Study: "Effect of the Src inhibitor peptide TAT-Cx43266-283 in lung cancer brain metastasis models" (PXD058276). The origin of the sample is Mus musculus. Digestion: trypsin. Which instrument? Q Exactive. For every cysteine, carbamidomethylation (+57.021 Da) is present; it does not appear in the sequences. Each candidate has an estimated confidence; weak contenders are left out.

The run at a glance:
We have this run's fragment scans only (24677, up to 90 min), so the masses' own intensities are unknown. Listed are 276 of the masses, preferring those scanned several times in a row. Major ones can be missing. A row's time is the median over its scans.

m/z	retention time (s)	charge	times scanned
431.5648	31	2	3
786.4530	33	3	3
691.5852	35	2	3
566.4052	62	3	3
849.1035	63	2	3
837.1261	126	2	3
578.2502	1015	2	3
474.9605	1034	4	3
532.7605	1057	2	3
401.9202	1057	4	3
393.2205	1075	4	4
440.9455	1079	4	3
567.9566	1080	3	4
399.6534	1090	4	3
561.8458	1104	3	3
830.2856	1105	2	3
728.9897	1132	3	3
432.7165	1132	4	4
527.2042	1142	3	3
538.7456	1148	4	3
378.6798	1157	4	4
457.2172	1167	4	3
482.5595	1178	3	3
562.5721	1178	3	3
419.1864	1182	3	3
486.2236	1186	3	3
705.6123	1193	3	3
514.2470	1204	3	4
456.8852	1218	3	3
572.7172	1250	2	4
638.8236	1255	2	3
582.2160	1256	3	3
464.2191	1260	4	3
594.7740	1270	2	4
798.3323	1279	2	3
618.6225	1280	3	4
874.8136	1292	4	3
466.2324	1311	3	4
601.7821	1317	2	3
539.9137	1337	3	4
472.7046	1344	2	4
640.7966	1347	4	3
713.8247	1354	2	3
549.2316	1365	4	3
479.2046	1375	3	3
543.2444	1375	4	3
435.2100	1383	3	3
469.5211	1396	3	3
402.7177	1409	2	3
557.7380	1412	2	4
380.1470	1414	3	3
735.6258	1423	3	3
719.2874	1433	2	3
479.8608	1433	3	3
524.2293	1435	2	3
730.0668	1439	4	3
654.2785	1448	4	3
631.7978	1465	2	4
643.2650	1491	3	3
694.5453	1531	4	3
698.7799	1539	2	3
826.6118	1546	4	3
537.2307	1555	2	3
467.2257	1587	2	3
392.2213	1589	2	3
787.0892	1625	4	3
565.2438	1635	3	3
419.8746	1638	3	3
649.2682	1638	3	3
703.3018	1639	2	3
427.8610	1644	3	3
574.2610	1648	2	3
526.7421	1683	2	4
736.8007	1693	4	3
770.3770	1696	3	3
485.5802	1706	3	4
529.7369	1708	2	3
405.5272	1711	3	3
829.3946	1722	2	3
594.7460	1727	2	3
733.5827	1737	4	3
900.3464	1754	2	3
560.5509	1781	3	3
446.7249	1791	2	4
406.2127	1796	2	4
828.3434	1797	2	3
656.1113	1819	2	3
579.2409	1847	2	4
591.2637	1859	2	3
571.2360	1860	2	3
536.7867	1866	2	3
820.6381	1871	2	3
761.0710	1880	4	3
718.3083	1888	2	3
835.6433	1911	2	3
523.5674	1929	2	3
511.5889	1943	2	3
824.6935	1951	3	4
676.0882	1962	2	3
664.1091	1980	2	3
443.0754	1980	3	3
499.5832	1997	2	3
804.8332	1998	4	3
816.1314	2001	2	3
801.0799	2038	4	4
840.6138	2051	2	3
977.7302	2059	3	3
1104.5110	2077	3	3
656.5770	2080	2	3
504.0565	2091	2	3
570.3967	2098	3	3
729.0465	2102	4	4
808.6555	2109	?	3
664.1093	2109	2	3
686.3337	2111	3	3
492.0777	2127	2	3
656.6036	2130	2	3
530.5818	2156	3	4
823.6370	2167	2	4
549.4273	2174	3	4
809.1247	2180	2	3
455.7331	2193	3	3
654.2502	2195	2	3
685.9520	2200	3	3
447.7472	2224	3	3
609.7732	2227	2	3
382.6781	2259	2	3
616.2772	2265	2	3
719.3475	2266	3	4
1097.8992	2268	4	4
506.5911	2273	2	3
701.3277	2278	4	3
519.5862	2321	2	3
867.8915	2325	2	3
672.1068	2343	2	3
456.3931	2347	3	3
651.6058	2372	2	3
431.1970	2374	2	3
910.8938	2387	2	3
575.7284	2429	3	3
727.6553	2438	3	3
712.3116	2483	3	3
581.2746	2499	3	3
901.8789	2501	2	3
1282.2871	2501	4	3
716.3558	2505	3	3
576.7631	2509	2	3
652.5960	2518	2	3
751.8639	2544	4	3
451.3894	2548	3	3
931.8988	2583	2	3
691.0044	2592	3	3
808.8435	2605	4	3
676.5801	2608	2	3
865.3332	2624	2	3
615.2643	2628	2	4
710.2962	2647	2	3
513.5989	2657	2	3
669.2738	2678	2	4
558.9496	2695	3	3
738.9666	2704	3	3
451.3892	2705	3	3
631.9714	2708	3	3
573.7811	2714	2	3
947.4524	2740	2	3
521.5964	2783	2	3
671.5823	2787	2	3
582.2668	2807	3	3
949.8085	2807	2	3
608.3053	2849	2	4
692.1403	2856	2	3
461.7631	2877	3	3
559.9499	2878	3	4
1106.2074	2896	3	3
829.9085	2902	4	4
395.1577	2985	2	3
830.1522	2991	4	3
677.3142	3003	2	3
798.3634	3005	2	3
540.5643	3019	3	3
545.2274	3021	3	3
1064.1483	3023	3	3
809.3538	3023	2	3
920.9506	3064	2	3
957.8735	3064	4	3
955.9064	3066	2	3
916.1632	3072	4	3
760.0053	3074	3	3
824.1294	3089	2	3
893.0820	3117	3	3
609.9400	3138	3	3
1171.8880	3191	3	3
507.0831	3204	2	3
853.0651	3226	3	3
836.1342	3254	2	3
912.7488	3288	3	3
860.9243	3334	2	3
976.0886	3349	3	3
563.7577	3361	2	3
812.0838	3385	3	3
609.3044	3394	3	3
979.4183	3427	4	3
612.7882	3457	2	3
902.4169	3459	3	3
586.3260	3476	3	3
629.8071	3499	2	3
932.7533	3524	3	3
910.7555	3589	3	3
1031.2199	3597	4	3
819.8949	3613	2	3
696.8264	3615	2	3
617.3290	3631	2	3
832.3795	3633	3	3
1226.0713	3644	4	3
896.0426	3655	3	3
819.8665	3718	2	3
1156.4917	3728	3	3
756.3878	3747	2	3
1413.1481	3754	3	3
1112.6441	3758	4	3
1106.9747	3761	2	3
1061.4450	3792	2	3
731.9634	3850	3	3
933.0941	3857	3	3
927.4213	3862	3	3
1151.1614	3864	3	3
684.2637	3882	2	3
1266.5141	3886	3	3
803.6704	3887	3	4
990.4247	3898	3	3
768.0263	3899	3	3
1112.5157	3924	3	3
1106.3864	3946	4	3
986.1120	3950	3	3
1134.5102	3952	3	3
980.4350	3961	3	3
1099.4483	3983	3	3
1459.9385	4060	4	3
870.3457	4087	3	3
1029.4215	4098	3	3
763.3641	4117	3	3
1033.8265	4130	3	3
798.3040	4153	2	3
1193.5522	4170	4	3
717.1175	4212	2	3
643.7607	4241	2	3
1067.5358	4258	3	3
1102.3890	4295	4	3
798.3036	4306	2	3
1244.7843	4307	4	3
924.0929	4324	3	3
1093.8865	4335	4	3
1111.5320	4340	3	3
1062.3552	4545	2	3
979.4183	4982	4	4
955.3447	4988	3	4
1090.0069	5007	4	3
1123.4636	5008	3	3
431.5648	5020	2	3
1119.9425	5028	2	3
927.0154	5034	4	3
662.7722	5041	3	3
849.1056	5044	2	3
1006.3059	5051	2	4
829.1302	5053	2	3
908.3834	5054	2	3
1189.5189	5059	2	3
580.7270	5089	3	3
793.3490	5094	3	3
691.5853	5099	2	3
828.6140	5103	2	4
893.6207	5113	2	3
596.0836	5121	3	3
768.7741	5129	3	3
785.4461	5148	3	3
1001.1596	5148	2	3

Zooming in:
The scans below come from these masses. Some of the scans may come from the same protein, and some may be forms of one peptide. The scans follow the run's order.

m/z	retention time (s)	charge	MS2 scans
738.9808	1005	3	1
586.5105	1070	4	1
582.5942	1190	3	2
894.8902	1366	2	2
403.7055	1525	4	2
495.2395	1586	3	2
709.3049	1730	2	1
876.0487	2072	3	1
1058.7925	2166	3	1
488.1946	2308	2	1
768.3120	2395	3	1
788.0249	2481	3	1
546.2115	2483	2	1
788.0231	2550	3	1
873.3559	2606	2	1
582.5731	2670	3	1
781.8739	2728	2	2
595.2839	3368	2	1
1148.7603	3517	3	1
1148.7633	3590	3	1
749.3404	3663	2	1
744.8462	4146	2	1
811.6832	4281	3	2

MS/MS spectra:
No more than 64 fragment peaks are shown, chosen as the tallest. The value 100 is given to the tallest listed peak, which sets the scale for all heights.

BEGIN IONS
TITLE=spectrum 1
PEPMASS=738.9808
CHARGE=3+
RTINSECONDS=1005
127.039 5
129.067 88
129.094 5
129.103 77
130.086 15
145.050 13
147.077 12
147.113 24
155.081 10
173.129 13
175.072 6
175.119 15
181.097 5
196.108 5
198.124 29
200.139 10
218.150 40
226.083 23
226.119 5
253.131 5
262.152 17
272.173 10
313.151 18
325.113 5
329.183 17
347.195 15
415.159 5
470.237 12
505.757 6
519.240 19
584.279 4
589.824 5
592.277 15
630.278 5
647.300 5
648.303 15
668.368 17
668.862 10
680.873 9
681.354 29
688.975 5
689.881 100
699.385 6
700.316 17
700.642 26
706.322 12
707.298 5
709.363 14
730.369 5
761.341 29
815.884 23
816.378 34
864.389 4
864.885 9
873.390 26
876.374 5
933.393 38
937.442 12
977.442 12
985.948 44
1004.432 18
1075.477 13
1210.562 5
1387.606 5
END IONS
Ion assignments: 147.113 is y(1), 218.150 is y(2), 347.195 is y(3), 519.240 is y(5), 647.300 is y(6), 761.341 is y(7), 876.374 is y(8), 933.393 is y(9), 1004.432 is y(10), 1075.477 is y(11), 1387.606 is y(14), 815.884 is y(16)++, 873.390 is y(17)++, 937.442 is y(18)++, 175.072 is b(2), 129.103 is y(1)-H2O, 130.086 is y(1)-NH3, 200.139 is y(2)-H2O, 329.183 is y(3)-H2O, 630.278 is y(6)-NH3, 864.389 is y(17)-H2O++, 864.885 is y(17)-NH3++, 147.077 is a(2), 706.322 is precursor-H3PO4+++, 313.151 is PSQ internal, 415.159 is GDNQ internal
Sequence: SSS(ph)KDSRPSQAAGDNQGDEAK
Reliability: moderate
Alternative assignments: S(ph)SSKDSRPSQAAGDNQGDEAK, very weak; SS(ph)SKDSRPSQAAGDNQGDEAK, very weak
From: Thyroid hormone receptor-associated protein 3 (Thrap3, Q569Z6)

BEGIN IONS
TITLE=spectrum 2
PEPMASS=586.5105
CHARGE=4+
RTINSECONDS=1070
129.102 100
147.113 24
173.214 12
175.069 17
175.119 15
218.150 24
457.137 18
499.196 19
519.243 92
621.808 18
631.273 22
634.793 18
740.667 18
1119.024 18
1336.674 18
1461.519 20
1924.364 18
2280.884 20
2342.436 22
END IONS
Ion assignments: 147.113 is y(1), 218.150 is y(2), 519.243 is y(5), 634.793 is b(11)++, 129.102 is y(1)-H2O
Sequence: KSS(ph)SKDSRPSQAAGDNQGDEAK
Reliability: very weak
Alternative assignments: KSSSKDS(ph)RPSQAAGDNQGDEAK, very weak; KSSS(ph)KDSRPSQAAGDNQGDEAK, very weak; KS(ph)SSKDSRPSQAAGDNQGDEAK, very weak
From: Thyroid hormone receptor-associated protein 3 (Thrap3, Q569Z6), if the peptide is right

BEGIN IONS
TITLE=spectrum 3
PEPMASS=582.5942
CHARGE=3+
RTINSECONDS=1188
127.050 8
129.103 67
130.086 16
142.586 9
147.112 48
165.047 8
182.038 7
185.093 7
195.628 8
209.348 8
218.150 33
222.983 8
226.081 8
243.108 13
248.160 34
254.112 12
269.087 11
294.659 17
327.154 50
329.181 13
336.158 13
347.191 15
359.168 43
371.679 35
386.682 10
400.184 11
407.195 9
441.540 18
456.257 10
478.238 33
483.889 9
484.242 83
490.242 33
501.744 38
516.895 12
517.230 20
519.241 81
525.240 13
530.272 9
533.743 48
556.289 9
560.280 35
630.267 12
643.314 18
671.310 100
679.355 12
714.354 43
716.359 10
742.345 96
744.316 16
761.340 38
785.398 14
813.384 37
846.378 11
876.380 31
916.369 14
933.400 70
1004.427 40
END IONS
Ion assignments: 147.112 is y(1), 218.150 is y(2), 347.191 is y(3), 519.241 is y(5), 761.340 is y(7), 876.380 is y(8), 933.400 is y(9), 1004.427 is y(10), 359.168 is b(3), 671.310 is b(6), 336.158 is b(6)++, 742.345 is b(7), 371.679 is b(7)++, 813.384 is b(8), 407.195 is b(8)++, 129.103 is y(1)-H2O, 130.086 is y(1)-NH3, 329.181 is y(3)-H2O, 630.267 is y(6)-NH3, 744.316 is y(7)-NH3, 916.369 is y(9)-NH3, 525.240 is b(5)-H2O, 327.154 is b(6)-H2O++, 643.314 is a(6), 714.354 is a(7), 185.093 is PS internal, 243.108 is NQ internal
Sequence: DSRPSQAAGDNQGDEAK
Reliability: very strong
From: Thyroid hormone receptor-associated protein 3 (Thrap3, Q569Z6)

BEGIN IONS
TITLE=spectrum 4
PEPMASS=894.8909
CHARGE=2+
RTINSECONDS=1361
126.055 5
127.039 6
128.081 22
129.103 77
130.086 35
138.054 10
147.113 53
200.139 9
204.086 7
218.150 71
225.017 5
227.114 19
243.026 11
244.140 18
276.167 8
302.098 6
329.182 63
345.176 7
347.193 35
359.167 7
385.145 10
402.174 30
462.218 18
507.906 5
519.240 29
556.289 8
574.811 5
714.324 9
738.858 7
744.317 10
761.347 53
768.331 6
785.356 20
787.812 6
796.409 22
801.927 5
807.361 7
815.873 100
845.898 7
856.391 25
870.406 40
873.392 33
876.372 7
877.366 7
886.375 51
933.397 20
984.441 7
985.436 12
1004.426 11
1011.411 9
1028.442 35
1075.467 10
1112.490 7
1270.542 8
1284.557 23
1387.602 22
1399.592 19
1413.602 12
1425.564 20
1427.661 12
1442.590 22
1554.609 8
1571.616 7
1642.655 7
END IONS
Relative to scan 3, this peptide measures about 43.01 Da heavier. Recurring here: scan 3's y(1), y(2), y(3), y(5), y(7), y(8), y(9) and y(10). Moved by the same mass: scan 3's b(3) to 402.174, b(6) to 714.324, b(7) to 785.356, b(8) to 856.391.
Ion assignments: 147.113 is y(1), 218.150 is y(2), 347.193 is y(3), 462.218 is y(4), 519.240 is y(5), 761.347 is y(7), 876.372 is y(8), 933.397 is y(9), 1004.426 is y(10), 1075.467 is y(11), 1387.602 is y(14), 815.873 is y(16)++, 402.174 is b(3), 714.324 is b(6), 785.356 is b(7), 856.391 is b(8), 1028.442 is b(10), 1270.542 is b(12), 1442.590 is b(14), 1571.616 is b(15), 1642.655 is b(16), 129.103 is y(1)-H2O, 130.086 is y(1)-NH3, 200.139 is y(2)-H2O, 329.182 is y(3)-H2O, 744.317 is y(7)-NH3, 807.361 is y(16)-NH3++, 385.145 is b(3)-NH3, 768.331 is b(7)-NH3, 1011.411 is b(10)-NH3, 1425.564 is b(14)-NH3, 1554.609 is b(15)-NH3, 886.375 is precursor-NH3++, 244.140 is SR internal, 302.098 is GDE internal
Sequence: (carb)-DSRPSQAAGDNQGDEAK
Reliability: strong
From: Thyroid hormone receptor-associated protein 3 (Thrap3, Q569Z6)

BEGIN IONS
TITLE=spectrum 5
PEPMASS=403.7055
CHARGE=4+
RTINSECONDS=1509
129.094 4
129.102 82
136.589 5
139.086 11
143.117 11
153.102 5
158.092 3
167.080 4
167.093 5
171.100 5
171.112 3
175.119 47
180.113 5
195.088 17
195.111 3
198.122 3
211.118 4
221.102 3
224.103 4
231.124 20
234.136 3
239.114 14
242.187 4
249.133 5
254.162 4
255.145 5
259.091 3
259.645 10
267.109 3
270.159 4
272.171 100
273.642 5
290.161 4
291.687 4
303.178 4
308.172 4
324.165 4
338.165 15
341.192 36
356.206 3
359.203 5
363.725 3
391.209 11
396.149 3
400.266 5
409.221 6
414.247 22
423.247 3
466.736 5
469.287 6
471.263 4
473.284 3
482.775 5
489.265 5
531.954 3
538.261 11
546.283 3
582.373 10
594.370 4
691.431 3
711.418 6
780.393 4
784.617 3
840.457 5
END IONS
Ion assignments: 175.119 is y(1), 272.171 is y(2), 136.589 is y(2)++, 466.736 is b(8)++, 158.092 is y(1)-NH3, 254.162 is y(2)-H2O, 255.145 is y(2)-NH3, 341.192 is y(3)-H3PO4, 171.100 is y(3)-H3PO4++, 469.287 is y(4)-H3PO4, 582.373 is y(5)-H3PO4, 291.687 is y(5)-H3PO4++, 711.418 is y(6)-H3PO4, 356.206 is y(6)-H3PO4++, 840.457 is y(7)-H3PO4, 489.265 is y(8)-H3PO4++, 249.133 is b(2)-NH3, 143.117 is GL-CO internal, 167.093 is HG-CO internal, 171.112 is GL internal, 195.088 is HG internal, 211.118 is TH-CO internal, 221.102 is TH-H2O internal, 239.114 is TH internal, 242.187 is LK internal, 259.091 is EE internal, 267.109 is HE internal, 308.172 is HGL internal, 396.149 is HEE internal, 409.221 is HGLT internal
Sequence: KHGLTHEELKS(ph)PR
Reliability: very strong
From: Thyroid hormone receptor-associated protein 3 (Thrap3, Q569Z6)

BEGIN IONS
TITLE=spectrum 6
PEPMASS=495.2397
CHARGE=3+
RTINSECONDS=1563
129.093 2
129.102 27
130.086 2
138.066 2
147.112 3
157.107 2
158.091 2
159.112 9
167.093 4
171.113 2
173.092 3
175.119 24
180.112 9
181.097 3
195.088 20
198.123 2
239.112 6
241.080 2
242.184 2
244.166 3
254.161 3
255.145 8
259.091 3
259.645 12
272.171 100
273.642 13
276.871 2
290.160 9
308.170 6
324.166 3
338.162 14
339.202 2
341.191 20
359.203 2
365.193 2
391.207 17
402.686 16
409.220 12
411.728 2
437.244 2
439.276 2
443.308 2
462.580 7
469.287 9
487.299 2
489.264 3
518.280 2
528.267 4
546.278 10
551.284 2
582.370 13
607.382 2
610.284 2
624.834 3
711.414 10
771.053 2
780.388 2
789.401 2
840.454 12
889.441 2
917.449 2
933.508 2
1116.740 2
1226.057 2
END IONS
Compared with scan 5, this peptide measures about 128.10 Da lighter. The peaks in common include scan 5's y(1) and y(2). Shifted by that mass, divided by the ion's charge: scan 5's b(8)++ to 402.686 (b(7)++ here).
Ion assignments: 175.119 is y(1), 272.171 is y(2), 195.088 is b(2), 308.170 is b(3), 409.220 is b(4), 546.278 is b(5), 273.642 is b(5)++, 338.162 is b(6)++, 402.686 is b(7)++, 917.449 is b(8), 157.107 is y(1)-H2O, 158.091 is y(1)-NH3, 254.161 is y(2)-H2O, 255.145 is y(2)-NH3, 341.191 is y(3)-H3PO4, 469.287 is y(4)-H3PO4, 582.370 is y(5)-H3PO4, 711.414 is y(6)-H3PO4, 840.454 is y(7)-H3PO4, 489.264 is y(8)-H3PO4++, 624.834 is y(11)-H3PO4++, 290.160 is b(3)-H2O, 391.207 is b(4)-H2O, 528.267 is b(5)-H2O, 167.093 is a(2), 518.280 is a(5), 462.580 is precursor-H3PO4+++, 171.113 is GL internal, 239.112 is TH internal, 241.080 is EE-H2O internal, 242.184 is LK internal, 259.091 is EE internal
Sequence: HGLTHEELKS(ph)PR
Reliability: very strong
From: Thyroid hormone receptor-associated protein 3 (Thrap3, Q569Z6)

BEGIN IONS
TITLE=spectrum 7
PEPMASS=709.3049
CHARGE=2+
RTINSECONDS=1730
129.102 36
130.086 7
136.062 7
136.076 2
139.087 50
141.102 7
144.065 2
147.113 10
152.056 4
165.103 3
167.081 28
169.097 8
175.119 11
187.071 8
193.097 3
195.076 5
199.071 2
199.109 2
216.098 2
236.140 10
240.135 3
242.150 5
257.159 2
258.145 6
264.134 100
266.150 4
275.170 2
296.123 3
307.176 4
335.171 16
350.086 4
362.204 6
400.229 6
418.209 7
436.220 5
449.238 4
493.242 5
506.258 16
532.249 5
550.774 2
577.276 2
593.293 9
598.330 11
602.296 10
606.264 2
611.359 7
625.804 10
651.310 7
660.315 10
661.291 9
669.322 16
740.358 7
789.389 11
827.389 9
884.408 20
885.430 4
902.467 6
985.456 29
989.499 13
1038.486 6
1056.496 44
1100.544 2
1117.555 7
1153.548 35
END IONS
Ion assignments: 147.113 is y(1), 275.170 is y(2), 362.204 is y(3), 449.238 is y(4), 506.258 is y(5), 669.322 is y(6), 740.358 is y(7), 827.389 is y(8), 884.408 is y(9), 985.456 is y(10), 1056.496 is y(11), 1153.548 is y(12), 577.276 is y(12)++, 625.804 is y(13)++, 129.102 is y(1)-H2O, 130.086 is y(1)-NH3, 257.159 is y(2)-H2O, 258.145 is y(2)-NH3, 1038.486 is y(11)-H2O, 167.081 is b(2)-H3PO4, 264.134 is b(3)-H3PO4, 335.171 is b(4)-H3PO4, 436.220 is b(5)-H3PO4, 651.310 is b(8)-H3PO4, 660.315 is precursor-H3PO4++, 141.102 is PA-CO internal, 169.097 is PA internal, 216.098 is SQ internal, 266.150 is PPA internal, 136.076 is immonium Y
Sequence: S(ph)PPATGSAYGSSQK
Reliability: very strong
From: Thyroid hormone receptor-associated protein 3 (Thrap3, Q569Z6)

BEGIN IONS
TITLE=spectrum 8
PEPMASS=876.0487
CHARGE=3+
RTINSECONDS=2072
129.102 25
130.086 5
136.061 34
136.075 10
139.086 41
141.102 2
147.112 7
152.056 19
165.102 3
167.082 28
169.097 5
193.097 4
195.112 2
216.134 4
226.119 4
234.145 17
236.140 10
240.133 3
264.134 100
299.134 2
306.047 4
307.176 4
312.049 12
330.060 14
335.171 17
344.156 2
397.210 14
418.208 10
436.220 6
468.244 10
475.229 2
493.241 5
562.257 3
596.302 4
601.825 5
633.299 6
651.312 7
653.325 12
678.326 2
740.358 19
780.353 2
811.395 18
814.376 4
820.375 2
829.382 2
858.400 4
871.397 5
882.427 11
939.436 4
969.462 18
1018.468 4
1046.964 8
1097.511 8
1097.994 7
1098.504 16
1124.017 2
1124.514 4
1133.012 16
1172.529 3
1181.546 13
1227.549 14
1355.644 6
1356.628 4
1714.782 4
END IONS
Against scan 7, the neutral mass is about 1208.53 Da heavier. The peaks in common include scan 7's y(1). Shifted by that mass, divided by the ion's charge: scan 7's y(5) to 1714.782 (y(18) here), y(12)++ to 1181.546 (y(25)++ here).
Ion assignments: 147.112 is y(1), 234.145 is y(2), 397.210 is y(3), 468.244 is y(4), 596.302 is y(6), 653.325 is y(7), 740.358 is y(8), 811.395 is y(9), 882.427 is y(10), 969.462 is y(11), 1098.504 is y(12), 1227.549 is y(13), 1355.644 is y(14), 678.326 is y(14)++, 829.382 is y(17)++, 1714.782 is y(18), 939.436 is y(19)++, 1018.468 is y(21)++, 1046.964 is y(22)++, 1097.511 is y(23)++, 1133.012 is y(24)++, 1181.546 is y(25)++, 129.102 is y(1)-H2O, 130.086 is y(1)-NH3, 216.134 is y(2)-H2O, 820.375 is y(17)-H2O++, 1124.017 is y(24)-H2O++, 1124.514 is y(24)-NH3++, 1172.529 is y(25)-H2O++, 167.082 is b(2)-H3PO4, 264.134 is b(3)-H3PO4, 335.171 is b(4)-H3PO4, 436.220 is b(5)-H3PO4, 493.241 is b(6)-H3PO4, 651.312 is b(8)-H3PO4, 814.376 is b(9)-H3PO4, 871.397 is b(10)-H3PO4, 780.353 is b(16)-H3PO4++, 141.102 is PA-CO internal, 169.097 is PA internal, 195.112 is PP internal, 136.075 is immonium Y
Sequence: S(ph)PPATGSAYGSSQKEESAASGGAAYSK
Reliability: very strong
From: Thyroid hormone receptor-associated protein 3 (Thrap3, Q569Z6)

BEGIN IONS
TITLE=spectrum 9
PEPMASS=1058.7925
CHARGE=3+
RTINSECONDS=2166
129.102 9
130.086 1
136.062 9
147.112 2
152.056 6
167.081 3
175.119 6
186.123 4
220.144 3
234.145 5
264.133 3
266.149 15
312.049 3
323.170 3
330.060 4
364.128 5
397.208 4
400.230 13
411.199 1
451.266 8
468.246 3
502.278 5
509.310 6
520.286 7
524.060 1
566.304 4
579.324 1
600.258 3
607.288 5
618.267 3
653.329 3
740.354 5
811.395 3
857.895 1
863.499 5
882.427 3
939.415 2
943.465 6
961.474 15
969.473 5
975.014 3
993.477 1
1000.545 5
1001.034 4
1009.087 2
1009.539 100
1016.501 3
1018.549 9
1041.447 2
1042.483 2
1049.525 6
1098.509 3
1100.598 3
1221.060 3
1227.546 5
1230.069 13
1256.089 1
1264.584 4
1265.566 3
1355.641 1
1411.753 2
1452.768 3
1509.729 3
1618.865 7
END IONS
Against scan 8, the neutral mass is about 548.23 Da heavier. Shared peaks include scan 8's y(8), y(9), y(10), y(11), y(12), y(13), y(14) and y(19)++.
Ion assignments: 147.112 is y(1), 234.145 is y(2), 397.208 is y(3), 468.246 is y(4), 653.329 is y(7), 740.354 is y(8), 811.395 is y(9), 882.427 is y(10), 969.473 is y(11), 1098.509 is y(12), 1227.546 is y(13), 1355.641 is y(14), 857.895 is y(18)++, 939.415 is y(19)++, 1230.069 is y(26)++, 364.128 is b(3), 129.102 is y(1)-H2O, 130.086 is y(1)-NH3, 1221.060 is y(26)-H2O++, 1264.584 is y(27)-H3PO4++, 167.081 is b(2)-H3PO4, 266.149 is b(3)-H3PO4, 323.170 is b(4)-H3PO4, 451.266 is b(5)-H3PO4, 618.267 is b(6)-H3PO4
Sequence: S(ph)PVGKS(ph)PPATGSAYGSSQKEESAASGGAAYSK
Reliability: strong
From: Thyroid hormone receptor-associated protein 3 (Thrap3, Q569Z6)

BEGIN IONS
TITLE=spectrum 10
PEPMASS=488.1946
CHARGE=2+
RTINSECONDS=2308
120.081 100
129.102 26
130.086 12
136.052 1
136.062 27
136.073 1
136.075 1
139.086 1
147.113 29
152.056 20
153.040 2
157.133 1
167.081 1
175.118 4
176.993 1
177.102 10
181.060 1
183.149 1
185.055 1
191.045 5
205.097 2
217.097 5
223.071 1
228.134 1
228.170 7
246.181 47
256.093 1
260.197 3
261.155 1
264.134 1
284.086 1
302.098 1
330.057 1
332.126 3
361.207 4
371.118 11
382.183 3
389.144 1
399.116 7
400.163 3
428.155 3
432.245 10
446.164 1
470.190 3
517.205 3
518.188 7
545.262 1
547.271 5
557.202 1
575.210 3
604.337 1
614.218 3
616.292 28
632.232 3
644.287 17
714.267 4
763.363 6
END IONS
Ion assignments: 147.113 is y(1), 246.181 is y(2), 361.207 is y(3), 432.245 is y(4), 547.271 is y(5), 714.267 is y(6), 129.102 is y(1)-H2O, 130.086 is y(1)-NH3, 228.170 is y(2)-H2O, 616.292 is y(6)-H3PO4, 763.363 is y(7)-H3PO4, 382.183 is y(7)-H3PO4++, 446.164 is b(5)-H3PO4, 517.205 is b(6)-H3PO4, 632.232 is b(7)-H3PO4, 177.102 is GF-CO internal, 205.097 is GF internal, 302.098 is DAD internal, 120.081 is immonium F
Sequence: GGFS(ph)DADVK
Reliability: very strong
From: Thyroid hormone receptor-associated protein 3 (Thrap3, Q569Z6)

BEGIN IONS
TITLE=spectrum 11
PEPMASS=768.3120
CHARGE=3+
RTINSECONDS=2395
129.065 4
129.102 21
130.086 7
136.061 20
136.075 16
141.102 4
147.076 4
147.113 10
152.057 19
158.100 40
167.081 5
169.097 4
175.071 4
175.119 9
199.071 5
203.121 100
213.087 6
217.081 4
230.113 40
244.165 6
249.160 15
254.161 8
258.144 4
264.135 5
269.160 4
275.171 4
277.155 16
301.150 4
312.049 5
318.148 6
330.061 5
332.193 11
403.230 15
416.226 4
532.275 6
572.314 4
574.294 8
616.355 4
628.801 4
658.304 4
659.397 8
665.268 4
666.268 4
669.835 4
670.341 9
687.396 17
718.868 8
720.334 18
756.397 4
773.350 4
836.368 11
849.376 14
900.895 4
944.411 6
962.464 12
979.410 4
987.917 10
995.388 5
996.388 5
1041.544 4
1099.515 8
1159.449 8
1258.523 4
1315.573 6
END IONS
Ion assignments: 147.113 is y(1), 275.171 is y(2), 332.193 is y(3), 403.230 is y(4), 532.275 is y(5), 720.334 is y(7), 849.376 is y(8), 962.464 is y(9), 1099.515 is y(10), 658.304 is y(12)++, 773.350 is y(14)++, 318.148 is b(3), 129.102 is y(1)-H2O, 130.086 is y(1)-NH3, 258.144 is y(2)-NH3, 836.368 is y(16)-H3PO4++, 900.895 is y(17)-H3PO4++, 944.411 is y(18)-H3PO4++, 987.917 is y(19)-H3PO4++, 203.121 is a(2), 129.065 is AG internal, 147.076 is SS-CO internal, 175.071 is SS internal, 199.071 is SE-H2O internal, 217.081 is SE internal
Sequence: MVSSEGS(ph)TESEHLEGMEAGQK
Reliability: strong
Alternative assignments: MVSSEGST(ph)ESEHLEGMEAGQK, very weak
From: Liprin-alpha-2 (Ppfia2, Q8BSS9)

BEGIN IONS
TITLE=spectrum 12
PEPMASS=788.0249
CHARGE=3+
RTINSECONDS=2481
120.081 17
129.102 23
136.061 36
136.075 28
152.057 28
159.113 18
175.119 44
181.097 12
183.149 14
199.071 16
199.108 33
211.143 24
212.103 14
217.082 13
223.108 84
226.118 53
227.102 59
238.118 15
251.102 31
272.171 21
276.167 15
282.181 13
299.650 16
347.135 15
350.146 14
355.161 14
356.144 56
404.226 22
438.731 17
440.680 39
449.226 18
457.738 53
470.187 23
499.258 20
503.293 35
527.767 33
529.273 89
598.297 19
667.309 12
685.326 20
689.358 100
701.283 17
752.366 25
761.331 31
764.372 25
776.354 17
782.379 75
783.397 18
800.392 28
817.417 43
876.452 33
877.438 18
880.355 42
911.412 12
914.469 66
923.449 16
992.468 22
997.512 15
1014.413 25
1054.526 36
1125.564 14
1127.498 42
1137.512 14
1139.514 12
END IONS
Ion assignments: 175.119 is y(1), 276.167 is y(2), 404.226 is y(3), 503.293 is y(4), 689.358 is y(6), 817.417 is y(7), 914.469 is y(8), 457.738 is y(8)++, 211.143 is b(2), 282.181 is b(3), 923.449 is b(9), 1139.514 is b(11), 800.392 is y(7)-NH3, 449.226 is y(8)-NH3++, 997.512 is y(9)-H3PO4, 499.258 is y(9)-H3PO4++, 1054.526 is y(10)-H3PO4, 527.767 is y(10)-H3PO4++, 1125.564 is y(11)-H3PO4, 992.468 is b(10)-H2O, 183.149 is a(2), 355.161 is PQE internal, 470.187 is PQED internal
Sequence: LPAPQEDTASEAGT(ph)PQGEVQTR
Reliability: very strong
From: RNA-binding protein Raly (Raly, Q64012)

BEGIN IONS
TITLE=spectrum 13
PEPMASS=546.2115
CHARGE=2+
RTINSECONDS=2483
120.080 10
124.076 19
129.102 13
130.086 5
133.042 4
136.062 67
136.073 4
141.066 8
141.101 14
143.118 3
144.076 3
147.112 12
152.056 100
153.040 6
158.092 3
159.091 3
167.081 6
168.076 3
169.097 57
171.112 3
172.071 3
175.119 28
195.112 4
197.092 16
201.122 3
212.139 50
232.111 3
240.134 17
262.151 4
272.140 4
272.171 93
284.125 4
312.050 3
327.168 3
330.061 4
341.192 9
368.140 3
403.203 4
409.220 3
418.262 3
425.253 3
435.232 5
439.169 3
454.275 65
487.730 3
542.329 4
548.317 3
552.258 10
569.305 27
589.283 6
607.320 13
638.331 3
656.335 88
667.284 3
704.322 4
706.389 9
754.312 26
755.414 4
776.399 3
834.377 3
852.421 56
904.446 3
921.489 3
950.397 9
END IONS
Ion assignments: 175.119 is y(1), 272.171 is y(2), 439.169 is y(3), 552.258 is y(4), 667.284 is y(5), 754.312 is y(6), 158.092 is y(1)-NH3, 341.192 is y(3)-H3PO4, 454.275 is y(4)-H3PO4, 569.305 is y(5)-H3PO4, 656.335 is y(6)-H3PO4, 141.066 is b(2)-H3PO4, 240.134 is b(3)-H3PO4, 327.168 is b(4)-H3PO4
Sequence: AS(ph)VSDLS(ph)PR
Reliability: very strong
From: Thyroid hormone receptor-associated protein 3 (Thrap3, Q569Z6)

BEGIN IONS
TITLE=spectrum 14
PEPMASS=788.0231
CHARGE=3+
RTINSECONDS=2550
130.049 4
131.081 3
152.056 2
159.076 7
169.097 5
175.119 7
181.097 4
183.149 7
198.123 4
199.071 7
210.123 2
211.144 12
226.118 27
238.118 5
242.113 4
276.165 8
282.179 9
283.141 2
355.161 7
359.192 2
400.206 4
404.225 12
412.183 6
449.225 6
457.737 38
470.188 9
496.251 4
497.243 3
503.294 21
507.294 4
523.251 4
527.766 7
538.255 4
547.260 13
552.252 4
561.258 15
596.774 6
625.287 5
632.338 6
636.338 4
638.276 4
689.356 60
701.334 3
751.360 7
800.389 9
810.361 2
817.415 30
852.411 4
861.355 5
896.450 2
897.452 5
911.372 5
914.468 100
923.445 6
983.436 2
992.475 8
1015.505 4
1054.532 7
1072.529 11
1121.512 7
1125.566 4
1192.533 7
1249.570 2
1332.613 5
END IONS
The same precursor as scan 12. A modification may sit on another residue here, which would move the fragments between the two sites. Shared peaks include scan 12's y(1), y(2), y(3), y(4), y(6), y(7), y(8) and y(8)++.
Ion assignments: 175.119 is y(1), 276.165 is y(2), 404.225 is y(3), 503.294 is y(4), 632.338 is y(5), 689.356 is y(6), 817.415 is y(7), 914.468 is y(8), 457.737 is y(8)++, 1015.505 is y(9), 1072.529 is y(10), 211.144 is b(2), 282.179 is b(3), 507.294 is b(5), 636.338 is b(6), 751.360 is b(7), 852.411 is b(8), 923.445 is b(9), 800.389 is y(7)-NH3, 400.206 is y(7)-H2O++, 896.450 is y(8)-H2O, 897.452 is y(8)-NH3, 449.225 is y(8)-NH3++, 1054.532 is y(10)-H2O, 527.766 is y(10)-H2O++, 1125.566 is y(11)-H2O, 992.475 is b(10)-H3PO4, 1121.512 is b(11)-H3PO4, 1192.533 is b(12)-H3PO4, 1249.570 is b(13)-H3PO4, 183.149 is a(2), 131.081 is GT-CO internal, 159.076 is GT internal, 169.097 is PA internal, 198.123 is PQ-CO internal, 226.118 is PQ internal, 283.141 is PQG internal, 355.161 is PQE internal, 412.183 is PQGE internal, 470.188 is PQED internal, 523.251 is PAPQE internal, 638.276 is PAPQED internal
Sequence: LPAPQEDTAS(ph)EAGTPQGEVQTR
Reliability: very strong
From: RNA-binding protein Raly (Raly, Q64012)

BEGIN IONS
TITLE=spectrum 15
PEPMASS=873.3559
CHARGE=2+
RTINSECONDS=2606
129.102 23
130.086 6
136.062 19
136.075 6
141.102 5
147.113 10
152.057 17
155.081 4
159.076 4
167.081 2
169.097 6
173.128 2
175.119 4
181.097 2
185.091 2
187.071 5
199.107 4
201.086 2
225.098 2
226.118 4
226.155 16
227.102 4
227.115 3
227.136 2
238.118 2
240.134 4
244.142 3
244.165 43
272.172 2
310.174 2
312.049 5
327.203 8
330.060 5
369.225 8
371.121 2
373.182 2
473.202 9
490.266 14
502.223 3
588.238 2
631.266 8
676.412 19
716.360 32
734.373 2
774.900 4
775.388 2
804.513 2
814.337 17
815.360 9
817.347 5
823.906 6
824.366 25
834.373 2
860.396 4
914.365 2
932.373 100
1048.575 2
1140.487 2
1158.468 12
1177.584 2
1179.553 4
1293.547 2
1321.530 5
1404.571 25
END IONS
Ion assignments: 147.113 is y(1), 244.165 is y(2), 588.238 is y(4), 814.337 is y(6), 244.142 is b(2), 373.182 is b(3), 502.223 is b(4), 631.266 is b(5), 817.347 is b(6), 932.373 is b(7), 1158.468 is b(9), 1321.530 is b(10), 129.102 is y(1)-H2O, 130.086 is y(1)-NH3, 226.155 is y(2)-H2O, 227.136 is y(2)-NH3, 327.203 is y(3)-H3PO4, 490.266 is y(4)-H3PO4, 716.360 is y(6)-H3PO4, 227.115 is b(2)-NH3, 914.365 is b(7)-H2O, 1404.571 is b(11)-H3PO4, 824.366 is precursor-H3PO4++, 199.107 is PE-CO internal, 227.102 is PE internal, 136.075 is immonium Y
Sequence: SREEEWDPEYT(ph)PK
Reliability: very strong
From: Thyroid hormone receptor-associated protein 3 (Thrap3, Q569Z6)

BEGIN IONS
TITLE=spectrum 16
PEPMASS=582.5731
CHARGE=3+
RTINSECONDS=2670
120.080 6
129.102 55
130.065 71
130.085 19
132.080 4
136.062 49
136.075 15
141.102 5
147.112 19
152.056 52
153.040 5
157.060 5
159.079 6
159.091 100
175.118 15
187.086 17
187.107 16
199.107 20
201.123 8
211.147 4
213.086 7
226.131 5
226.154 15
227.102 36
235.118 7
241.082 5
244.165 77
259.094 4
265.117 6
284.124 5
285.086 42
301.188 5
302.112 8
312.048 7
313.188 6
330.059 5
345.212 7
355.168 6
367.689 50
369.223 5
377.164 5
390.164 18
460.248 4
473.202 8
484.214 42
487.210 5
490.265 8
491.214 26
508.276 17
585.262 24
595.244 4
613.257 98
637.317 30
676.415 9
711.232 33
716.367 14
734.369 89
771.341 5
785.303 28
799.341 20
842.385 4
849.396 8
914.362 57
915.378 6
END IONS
Ion assignments: 147.112 is y(1), 244.165 is y(2), 345.212 is y(3), 508.276 is y(4), 637.317 is y(5), 734.369 is y(6), 367.689 is y(6)++, 849.396 is y(7), 711.232 is b(5), 129.102 is y(1)-H2O, 130.085 is y(1)-NH3, 226.154 is y(2)-H2O, 490.265 is y(4)-H2O, 226.131 is b(2)-H3PO4, 355.168 is b(3)-H3PO4, 484.214 is b(4)-H3PO4, 613.257 is b(5)-H3PO4, 799.341 is b(6)-H3PO4, 914.362 is b(7)-H3PO4, 199.107 is TP internal, 213.086 is DP internal, 227.102 is PE internal, 241.082 is EE-H2O internal, 259.094 is EE internal, 265.117 is YT internal, 302.112 is WD internal, 390.164 is PEY internal, 491.214 is PEYT internal, 136.075 is immonium Y, 159.091 is immonium W
Sequence: S(ph)REEEWDPEYTPK
Reliability: very strong
From: Thyroid hormone receptor-associated protein 3 (Thrap3, Q569Z6)

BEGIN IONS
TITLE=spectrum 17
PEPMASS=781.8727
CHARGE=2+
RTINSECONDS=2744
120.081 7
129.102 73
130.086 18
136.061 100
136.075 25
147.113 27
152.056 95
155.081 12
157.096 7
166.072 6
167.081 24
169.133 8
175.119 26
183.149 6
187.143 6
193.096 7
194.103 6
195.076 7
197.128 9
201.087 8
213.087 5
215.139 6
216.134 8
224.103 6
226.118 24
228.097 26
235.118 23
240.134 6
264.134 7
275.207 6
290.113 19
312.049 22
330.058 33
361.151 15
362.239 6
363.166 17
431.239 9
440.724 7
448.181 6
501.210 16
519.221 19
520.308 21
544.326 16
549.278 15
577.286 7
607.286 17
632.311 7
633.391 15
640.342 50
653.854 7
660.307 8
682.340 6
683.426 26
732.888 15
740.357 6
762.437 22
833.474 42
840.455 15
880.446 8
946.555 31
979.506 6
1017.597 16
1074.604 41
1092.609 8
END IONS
Ion assignments: nothing assigned
Sequence: no peptide assigned

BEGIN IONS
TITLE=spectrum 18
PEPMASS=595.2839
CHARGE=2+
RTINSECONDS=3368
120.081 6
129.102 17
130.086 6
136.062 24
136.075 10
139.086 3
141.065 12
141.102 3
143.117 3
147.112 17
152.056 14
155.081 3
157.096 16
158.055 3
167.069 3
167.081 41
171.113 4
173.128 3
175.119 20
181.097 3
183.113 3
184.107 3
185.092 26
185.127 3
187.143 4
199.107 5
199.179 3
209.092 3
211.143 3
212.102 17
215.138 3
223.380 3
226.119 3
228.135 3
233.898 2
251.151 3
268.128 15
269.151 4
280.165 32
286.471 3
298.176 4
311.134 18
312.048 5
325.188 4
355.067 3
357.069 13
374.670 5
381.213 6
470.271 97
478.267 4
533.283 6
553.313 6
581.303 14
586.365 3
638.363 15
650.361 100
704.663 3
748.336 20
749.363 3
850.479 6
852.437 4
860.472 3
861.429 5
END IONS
Ion assignments: 175.119 is y(1), 470.271 is y(4), 171.113 is b(2), 228.135 is b(3), 325.188 is b(4), 143.117 is a(2)
Sequence: GLGPS(ph)IDTPPR
Reliability: strong
From: SLIT-ROBO Rho GTPase-activating protein 3 (Srgap3, Q812A2)

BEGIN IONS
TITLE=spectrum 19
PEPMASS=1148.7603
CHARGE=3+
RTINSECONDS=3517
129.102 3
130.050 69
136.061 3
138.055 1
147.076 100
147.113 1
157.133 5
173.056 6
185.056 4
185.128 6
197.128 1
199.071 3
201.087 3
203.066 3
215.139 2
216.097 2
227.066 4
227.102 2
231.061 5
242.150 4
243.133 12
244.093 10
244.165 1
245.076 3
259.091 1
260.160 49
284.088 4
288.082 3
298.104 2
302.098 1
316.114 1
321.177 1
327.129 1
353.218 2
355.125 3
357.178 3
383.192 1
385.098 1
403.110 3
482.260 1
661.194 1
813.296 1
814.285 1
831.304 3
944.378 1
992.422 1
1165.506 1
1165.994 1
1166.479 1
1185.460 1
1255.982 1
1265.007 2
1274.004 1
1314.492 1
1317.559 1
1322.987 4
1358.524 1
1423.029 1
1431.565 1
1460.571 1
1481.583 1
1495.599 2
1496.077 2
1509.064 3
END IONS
Ion assignments: 147.076 is y(1), 260.160 is y(2), 231.061 is b(2), 288.082 is b(3), 403.110 is b(4), 661.194 is b(6), 831.304 is b(8), 944.378 is b(9), 130.050 is y(1)-NH3, 242.150 is y(2)-H2O, 243.133 is y(2)-NH3, 385.098 is b(4)-H2O, 813.296 is b(8)-H2O, 203.066 is a(2), 157.133 is AL-CO internal, 173.056 is DG internal, 185.128 is AL internal, 197.128 is LT-H2O internal, 201.087 is AE internal, 215.139 is LT internal, 216.097 is QD-CO internal, 227.066 is DE-H2O internal, 244.093 is QD internal, 245.076 is DE internal, 259.091 is EE internal, 284.088 is GDE-H2O internal, 298.104 is EEG-H2O internal, 302.098 is GDE internal, 316.114 is EEG internal, 357.178 is DGAL internal
Sequence: DDGDEEGLLTHS(ph)EEELEHS(ph)QDTDAEDGALQ
Reliability: very weak
Alternative assignments: DDGDEEGLLTHS(ph)EEELEHSQDT(ph)DAEDGALQ, very weak; DDGDEEGLLT(ph)HSEEELEHS(ph)QDTDAEDGALQ, very weak; DDGDEEGLLTHSEEELEHS(ph)QDT(ph)DAEDGALQ, very weak
From: RNA-binding protein Raly (Raly, Q64012), if the peptide is right

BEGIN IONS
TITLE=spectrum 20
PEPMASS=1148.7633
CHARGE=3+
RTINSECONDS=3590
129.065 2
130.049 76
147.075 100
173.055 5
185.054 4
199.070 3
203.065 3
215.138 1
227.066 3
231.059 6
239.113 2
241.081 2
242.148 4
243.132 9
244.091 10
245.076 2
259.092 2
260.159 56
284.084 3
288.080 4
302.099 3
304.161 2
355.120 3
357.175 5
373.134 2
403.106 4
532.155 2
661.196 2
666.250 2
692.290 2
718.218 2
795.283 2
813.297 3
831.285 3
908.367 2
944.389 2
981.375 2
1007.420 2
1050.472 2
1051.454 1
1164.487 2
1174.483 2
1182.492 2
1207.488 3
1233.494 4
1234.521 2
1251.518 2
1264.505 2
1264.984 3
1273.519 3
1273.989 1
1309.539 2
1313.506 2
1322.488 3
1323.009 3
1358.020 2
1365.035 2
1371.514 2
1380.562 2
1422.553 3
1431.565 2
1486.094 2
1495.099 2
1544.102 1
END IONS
Ion assignments: 147.075 is y(1), 260.159 is y(2), 231.059 is b(2), 288.080 is b(3), 403.106 is b(4), 532.155 is b(5), 661.196 is b(6), 718.218 is b(7), 831.285 is b(8), 944.389 is b(9), 1182.492 is b(11), 129.065 is y(1)-H2O, 130.049 is y(1)-NH3, 242.148 is y(2)-H2O, 243.132 is y(2)-NH3, 813.297 is b(8)-H2O, 1164.487 is b(11)-H2O, 1251.518 is b(12)-H3PO4, 666.250 is b(12)-H2O++, 1380.562 is b(13)-H3PO4, 795.283 is b(14)-H2O++, 1264.984 is b(22)-H3PO4++, 1322.488 is b(23)-H3PO4++, 1358.020 is b(24)-H3PO4++, 1422.553 is b(25)-H3PO4++, 1544.102 is b(28)-H3PO4++, 203.065 is a(2), 173.055 is DG internal, 215.138 is LT internal, 227.066 is DE-H2O internal, 239.113 is TH internal, 241.081 is EE-H2O internal, 244.091 is QD internal, 245.076 is DE internal, 259.092 is EE internal, 284.084 is GDE-H2O internal, 302.099 is GDE internal, 357.175 is DGAL internal, 373.134 is AEDG internal
Sequence: DDGDEEGLLTHS(ph)EEELEHS(ph)QDTDAEDGALQ
Reliability: weak
Alternative assignments: DDGDEEGLLTHS(ph)EEELEHSQDT(ph)DAEDGALQ, very weak; DDGDEEGLLTHSEEELEHS(ph)QDT(ph)DAEDGALQ, very weak; DDGDEEGLLT(ph)HSEEELEHS(ph)QDTDAEDGALQ, very weak
From: RNA-binding protein Raly (Raly, Q64012)

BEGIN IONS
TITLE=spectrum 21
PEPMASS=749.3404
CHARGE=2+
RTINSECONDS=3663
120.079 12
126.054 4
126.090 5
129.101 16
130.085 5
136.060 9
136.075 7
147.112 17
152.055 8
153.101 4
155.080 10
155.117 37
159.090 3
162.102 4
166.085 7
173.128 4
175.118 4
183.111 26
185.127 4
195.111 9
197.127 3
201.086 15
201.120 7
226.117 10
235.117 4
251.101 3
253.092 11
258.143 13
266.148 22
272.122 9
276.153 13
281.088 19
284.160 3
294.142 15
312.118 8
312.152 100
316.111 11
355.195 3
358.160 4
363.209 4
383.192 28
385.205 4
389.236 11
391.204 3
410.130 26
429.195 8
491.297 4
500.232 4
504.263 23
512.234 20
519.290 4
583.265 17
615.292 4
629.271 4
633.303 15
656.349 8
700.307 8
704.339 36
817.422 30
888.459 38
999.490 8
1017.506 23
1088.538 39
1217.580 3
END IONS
Ion assignments: 147.112 is y(1), 276.153 is y(2), 389.236 is y(3), 504.263 is y(4), 633.303 is y(5), 704.339 is y(6), 817.422 is y(7), 888.459 is y(8), 1017.506 is y(9), 1088.538 is y(10), 1217.580 is y(11), 281.088 is b(2), 410.130 is b(3), 129.101 is y(1)-H2O, 130.085 is y(1)-NH3, 258.143 is y(2)-H2O, 615.292 is y(5)-H2O, 999.490 is y(9)-H2O, 183.111 is b(2)-H3PO4, 312.152 is b(3)-H3PO4, 383.192 is b(4)-H3PO4, 512.234 is b(5)-H3PO4, 583.265 is b(6)-H3PO4, 253.092 is a(2), 185.127 is AL internal, 201.086 is EA internal, 272.122 is AEA internal, 316.111 is AED internal, 358.160 is EDI internal, 385.205 is AEAL internal, 429.195 is LAED internal
Sequence: S(ph)LEAEALAEDIEK
Reliability: very strong
From: SLIT-ROBO Rho GTPase-activating protein 3 (Srgap3, Q812A2)

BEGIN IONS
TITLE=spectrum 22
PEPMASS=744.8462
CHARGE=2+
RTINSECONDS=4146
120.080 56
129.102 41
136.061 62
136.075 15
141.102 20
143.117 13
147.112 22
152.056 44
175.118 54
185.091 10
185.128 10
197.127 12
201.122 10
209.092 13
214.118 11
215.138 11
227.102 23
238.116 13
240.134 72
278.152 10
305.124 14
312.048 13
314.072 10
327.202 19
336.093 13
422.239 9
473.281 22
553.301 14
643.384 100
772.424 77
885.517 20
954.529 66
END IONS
Ion assignments: 175.118 is y(1), 473.281 is y(4), 643.384 is y(6), 772.424 is y(7), 885.517 is y(8), 954.529 is y(9)-H3PO4, 240.134 is b(3)-H3PO4, 143.117 is a(2), 185.128 is LA internal
Sequence: VAS(ph)VS(ph)LEGLNLAR
Reliability: very strong
From: Liprin-alpha-2 (Ppfia2, Q8BSS9)

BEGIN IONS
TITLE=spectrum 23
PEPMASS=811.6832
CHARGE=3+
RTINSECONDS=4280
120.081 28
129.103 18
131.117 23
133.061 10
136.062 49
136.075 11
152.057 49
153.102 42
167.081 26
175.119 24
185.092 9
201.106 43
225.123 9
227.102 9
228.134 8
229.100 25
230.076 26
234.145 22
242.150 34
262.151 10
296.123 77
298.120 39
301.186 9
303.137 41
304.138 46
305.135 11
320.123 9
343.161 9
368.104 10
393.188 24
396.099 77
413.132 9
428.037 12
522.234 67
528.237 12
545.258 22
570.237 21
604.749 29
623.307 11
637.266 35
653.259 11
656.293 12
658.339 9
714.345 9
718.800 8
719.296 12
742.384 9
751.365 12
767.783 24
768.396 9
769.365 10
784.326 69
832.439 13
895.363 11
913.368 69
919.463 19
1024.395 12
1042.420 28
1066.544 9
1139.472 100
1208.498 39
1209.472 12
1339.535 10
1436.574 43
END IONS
Ion assignments: 175.119 is y(1), 262.151 is y(2), 393.188 is y(3), 522.234 is y(4), 637.266 is y(5), 784.326 is y(6), 913.368 is y(7), 1042.420 is y(8), 1139.472 is y(9), 570.237 is y(9)++, 767.783 is y(12)++, 242.150 is b(2), 895.363 is y(7)-H2O, 1024.395 is y(8)-H2O, 1208.498 is y(10)-H3PO4, 604.749 is y(10)-H3PO4++, 1339.535 is y(11)-H3PO4, 1436.574 is y(12)-H3PO4, 718.800 is y(12)-H3PO4++, 225.123 is b(2)-NH3, 656.293 is b(6)-NH3, 768.396 is b(7)-H2O, 769.365 is b(7)-NH3, 201.106 is PM-CO internal, 227.102 is PE internal, 228.134 is NL internal, 229.100 is PM internal, 230.076 is DN internal, 343.161 is DNL internal, 396.099 is PMS(ph) internal, 120.081 is immonium F, 719.296 is y(12)-H3PO4++ isotope
Sequence: LQTTDNLLPMS(ph)PEEFDEMSR
Reliability: very strong
From: Signal transducer and activator of transcription 1 (Stat1, P42225)

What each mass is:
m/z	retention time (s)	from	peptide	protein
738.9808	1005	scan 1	SSS(ph)KDSRPSQAAGDNQGDEAK (site uncertain)	Thrap3
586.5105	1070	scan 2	KSS(ph)SKDSRPSQAAGDNQGDEAK (only a guess)	Thrap3, if the peptide is right
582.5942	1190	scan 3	DSRPSQAAGDNQGDEAK	Thrap3
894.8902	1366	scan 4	(carb)-DSRPSQAAGDNQGDEAK	Thrap3
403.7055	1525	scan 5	KHGLTHEELKS(ph)PR	Thrap3
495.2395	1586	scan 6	HGLTHEELKS(ph)PR	Thrap3
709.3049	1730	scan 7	S(ph)PPATGSAYGSSQK	Thrap3
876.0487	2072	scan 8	S(ph)PPATGSAYGSSQKEESAASGGAAYSK	Thrap3
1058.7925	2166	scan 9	S(ph)PVGKS(ph)PPATGSAYGSSQKEESAASGGAAYSK	Thrap3
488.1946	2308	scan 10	GGFS(ph)DADVK	Thrap3
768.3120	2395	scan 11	MVSSEGS(ph)TESEHLEGMEAGQK (site uncertain)	Ppfia2
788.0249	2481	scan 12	LPAPQEDTASEAGT(ph)PQGEVQTR	Raly
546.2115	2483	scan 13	AS(ph)VSDLS(ph)PR	Thrap3
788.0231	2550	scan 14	LPAPQEDTAS(ph)EAGTPQGEVQTR	Raly
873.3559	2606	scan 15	SREEEWDPEYT(ph)PK	Thrap3
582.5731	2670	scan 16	S(ph)REEEWDPEYTPK	Thrap3
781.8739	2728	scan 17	unlabelled	-
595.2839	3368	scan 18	GLGPS(ph)IDTPPR	Srgap3
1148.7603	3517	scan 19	DDGDEEGLLTHS(ph)EEELEHS(ph)QDTDAEDGALQ (only a guess)	Raly, if the peptide is right
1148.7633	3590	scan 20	DDGDEEGLLTHS(ph)EEELEHS(ph)QDTDAEDGALQ (site uncertain)	Raly
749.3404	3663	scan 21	S(ph)LEAEALAEDIEK	Srgap3
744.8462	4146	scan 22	VAS(ph)VS(ph)LEGLNLAR	Ppfia2
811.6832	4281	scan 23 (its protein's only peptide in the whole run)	LQTTDNLLPMS(ph)PEEFDEMSR	Stat1 (rests on one peptide)

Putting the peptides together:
- Scans 1, 3, 4, 5, 6, 7, 8, 9, 10, 13, 15 and 16: 10 peptides of Thyroid hormone receptor-associated protein 3 (Thrap3, Q569Z6). These scans cover residues 182-202, 237-245, 315-346, 376-384, 685-697 and 860-872 of its 951 residues. Scan 2 may belong here too.
- Scans 11 and 22: 2 peptides of Liprin-alpha-2 (Ppfia2, Q8BSS9). These scans cover residues 230-250 and 685-697 of its 1257 residues.
- Scans 12, 14 and 20: 2 peptides of RNA-binding protein Raly (Raly, Q64012). These scans cover residues 261-312 of its 312 residues. Scan 19 may belong here too.
- Scans 18 and 21: 2 peptides of SLIT-ROBO Rho GTPase-activating protein 3 (Srgap3, Q812A2). These scans cover residues 878-888 and 954-966 of its 1099 residues.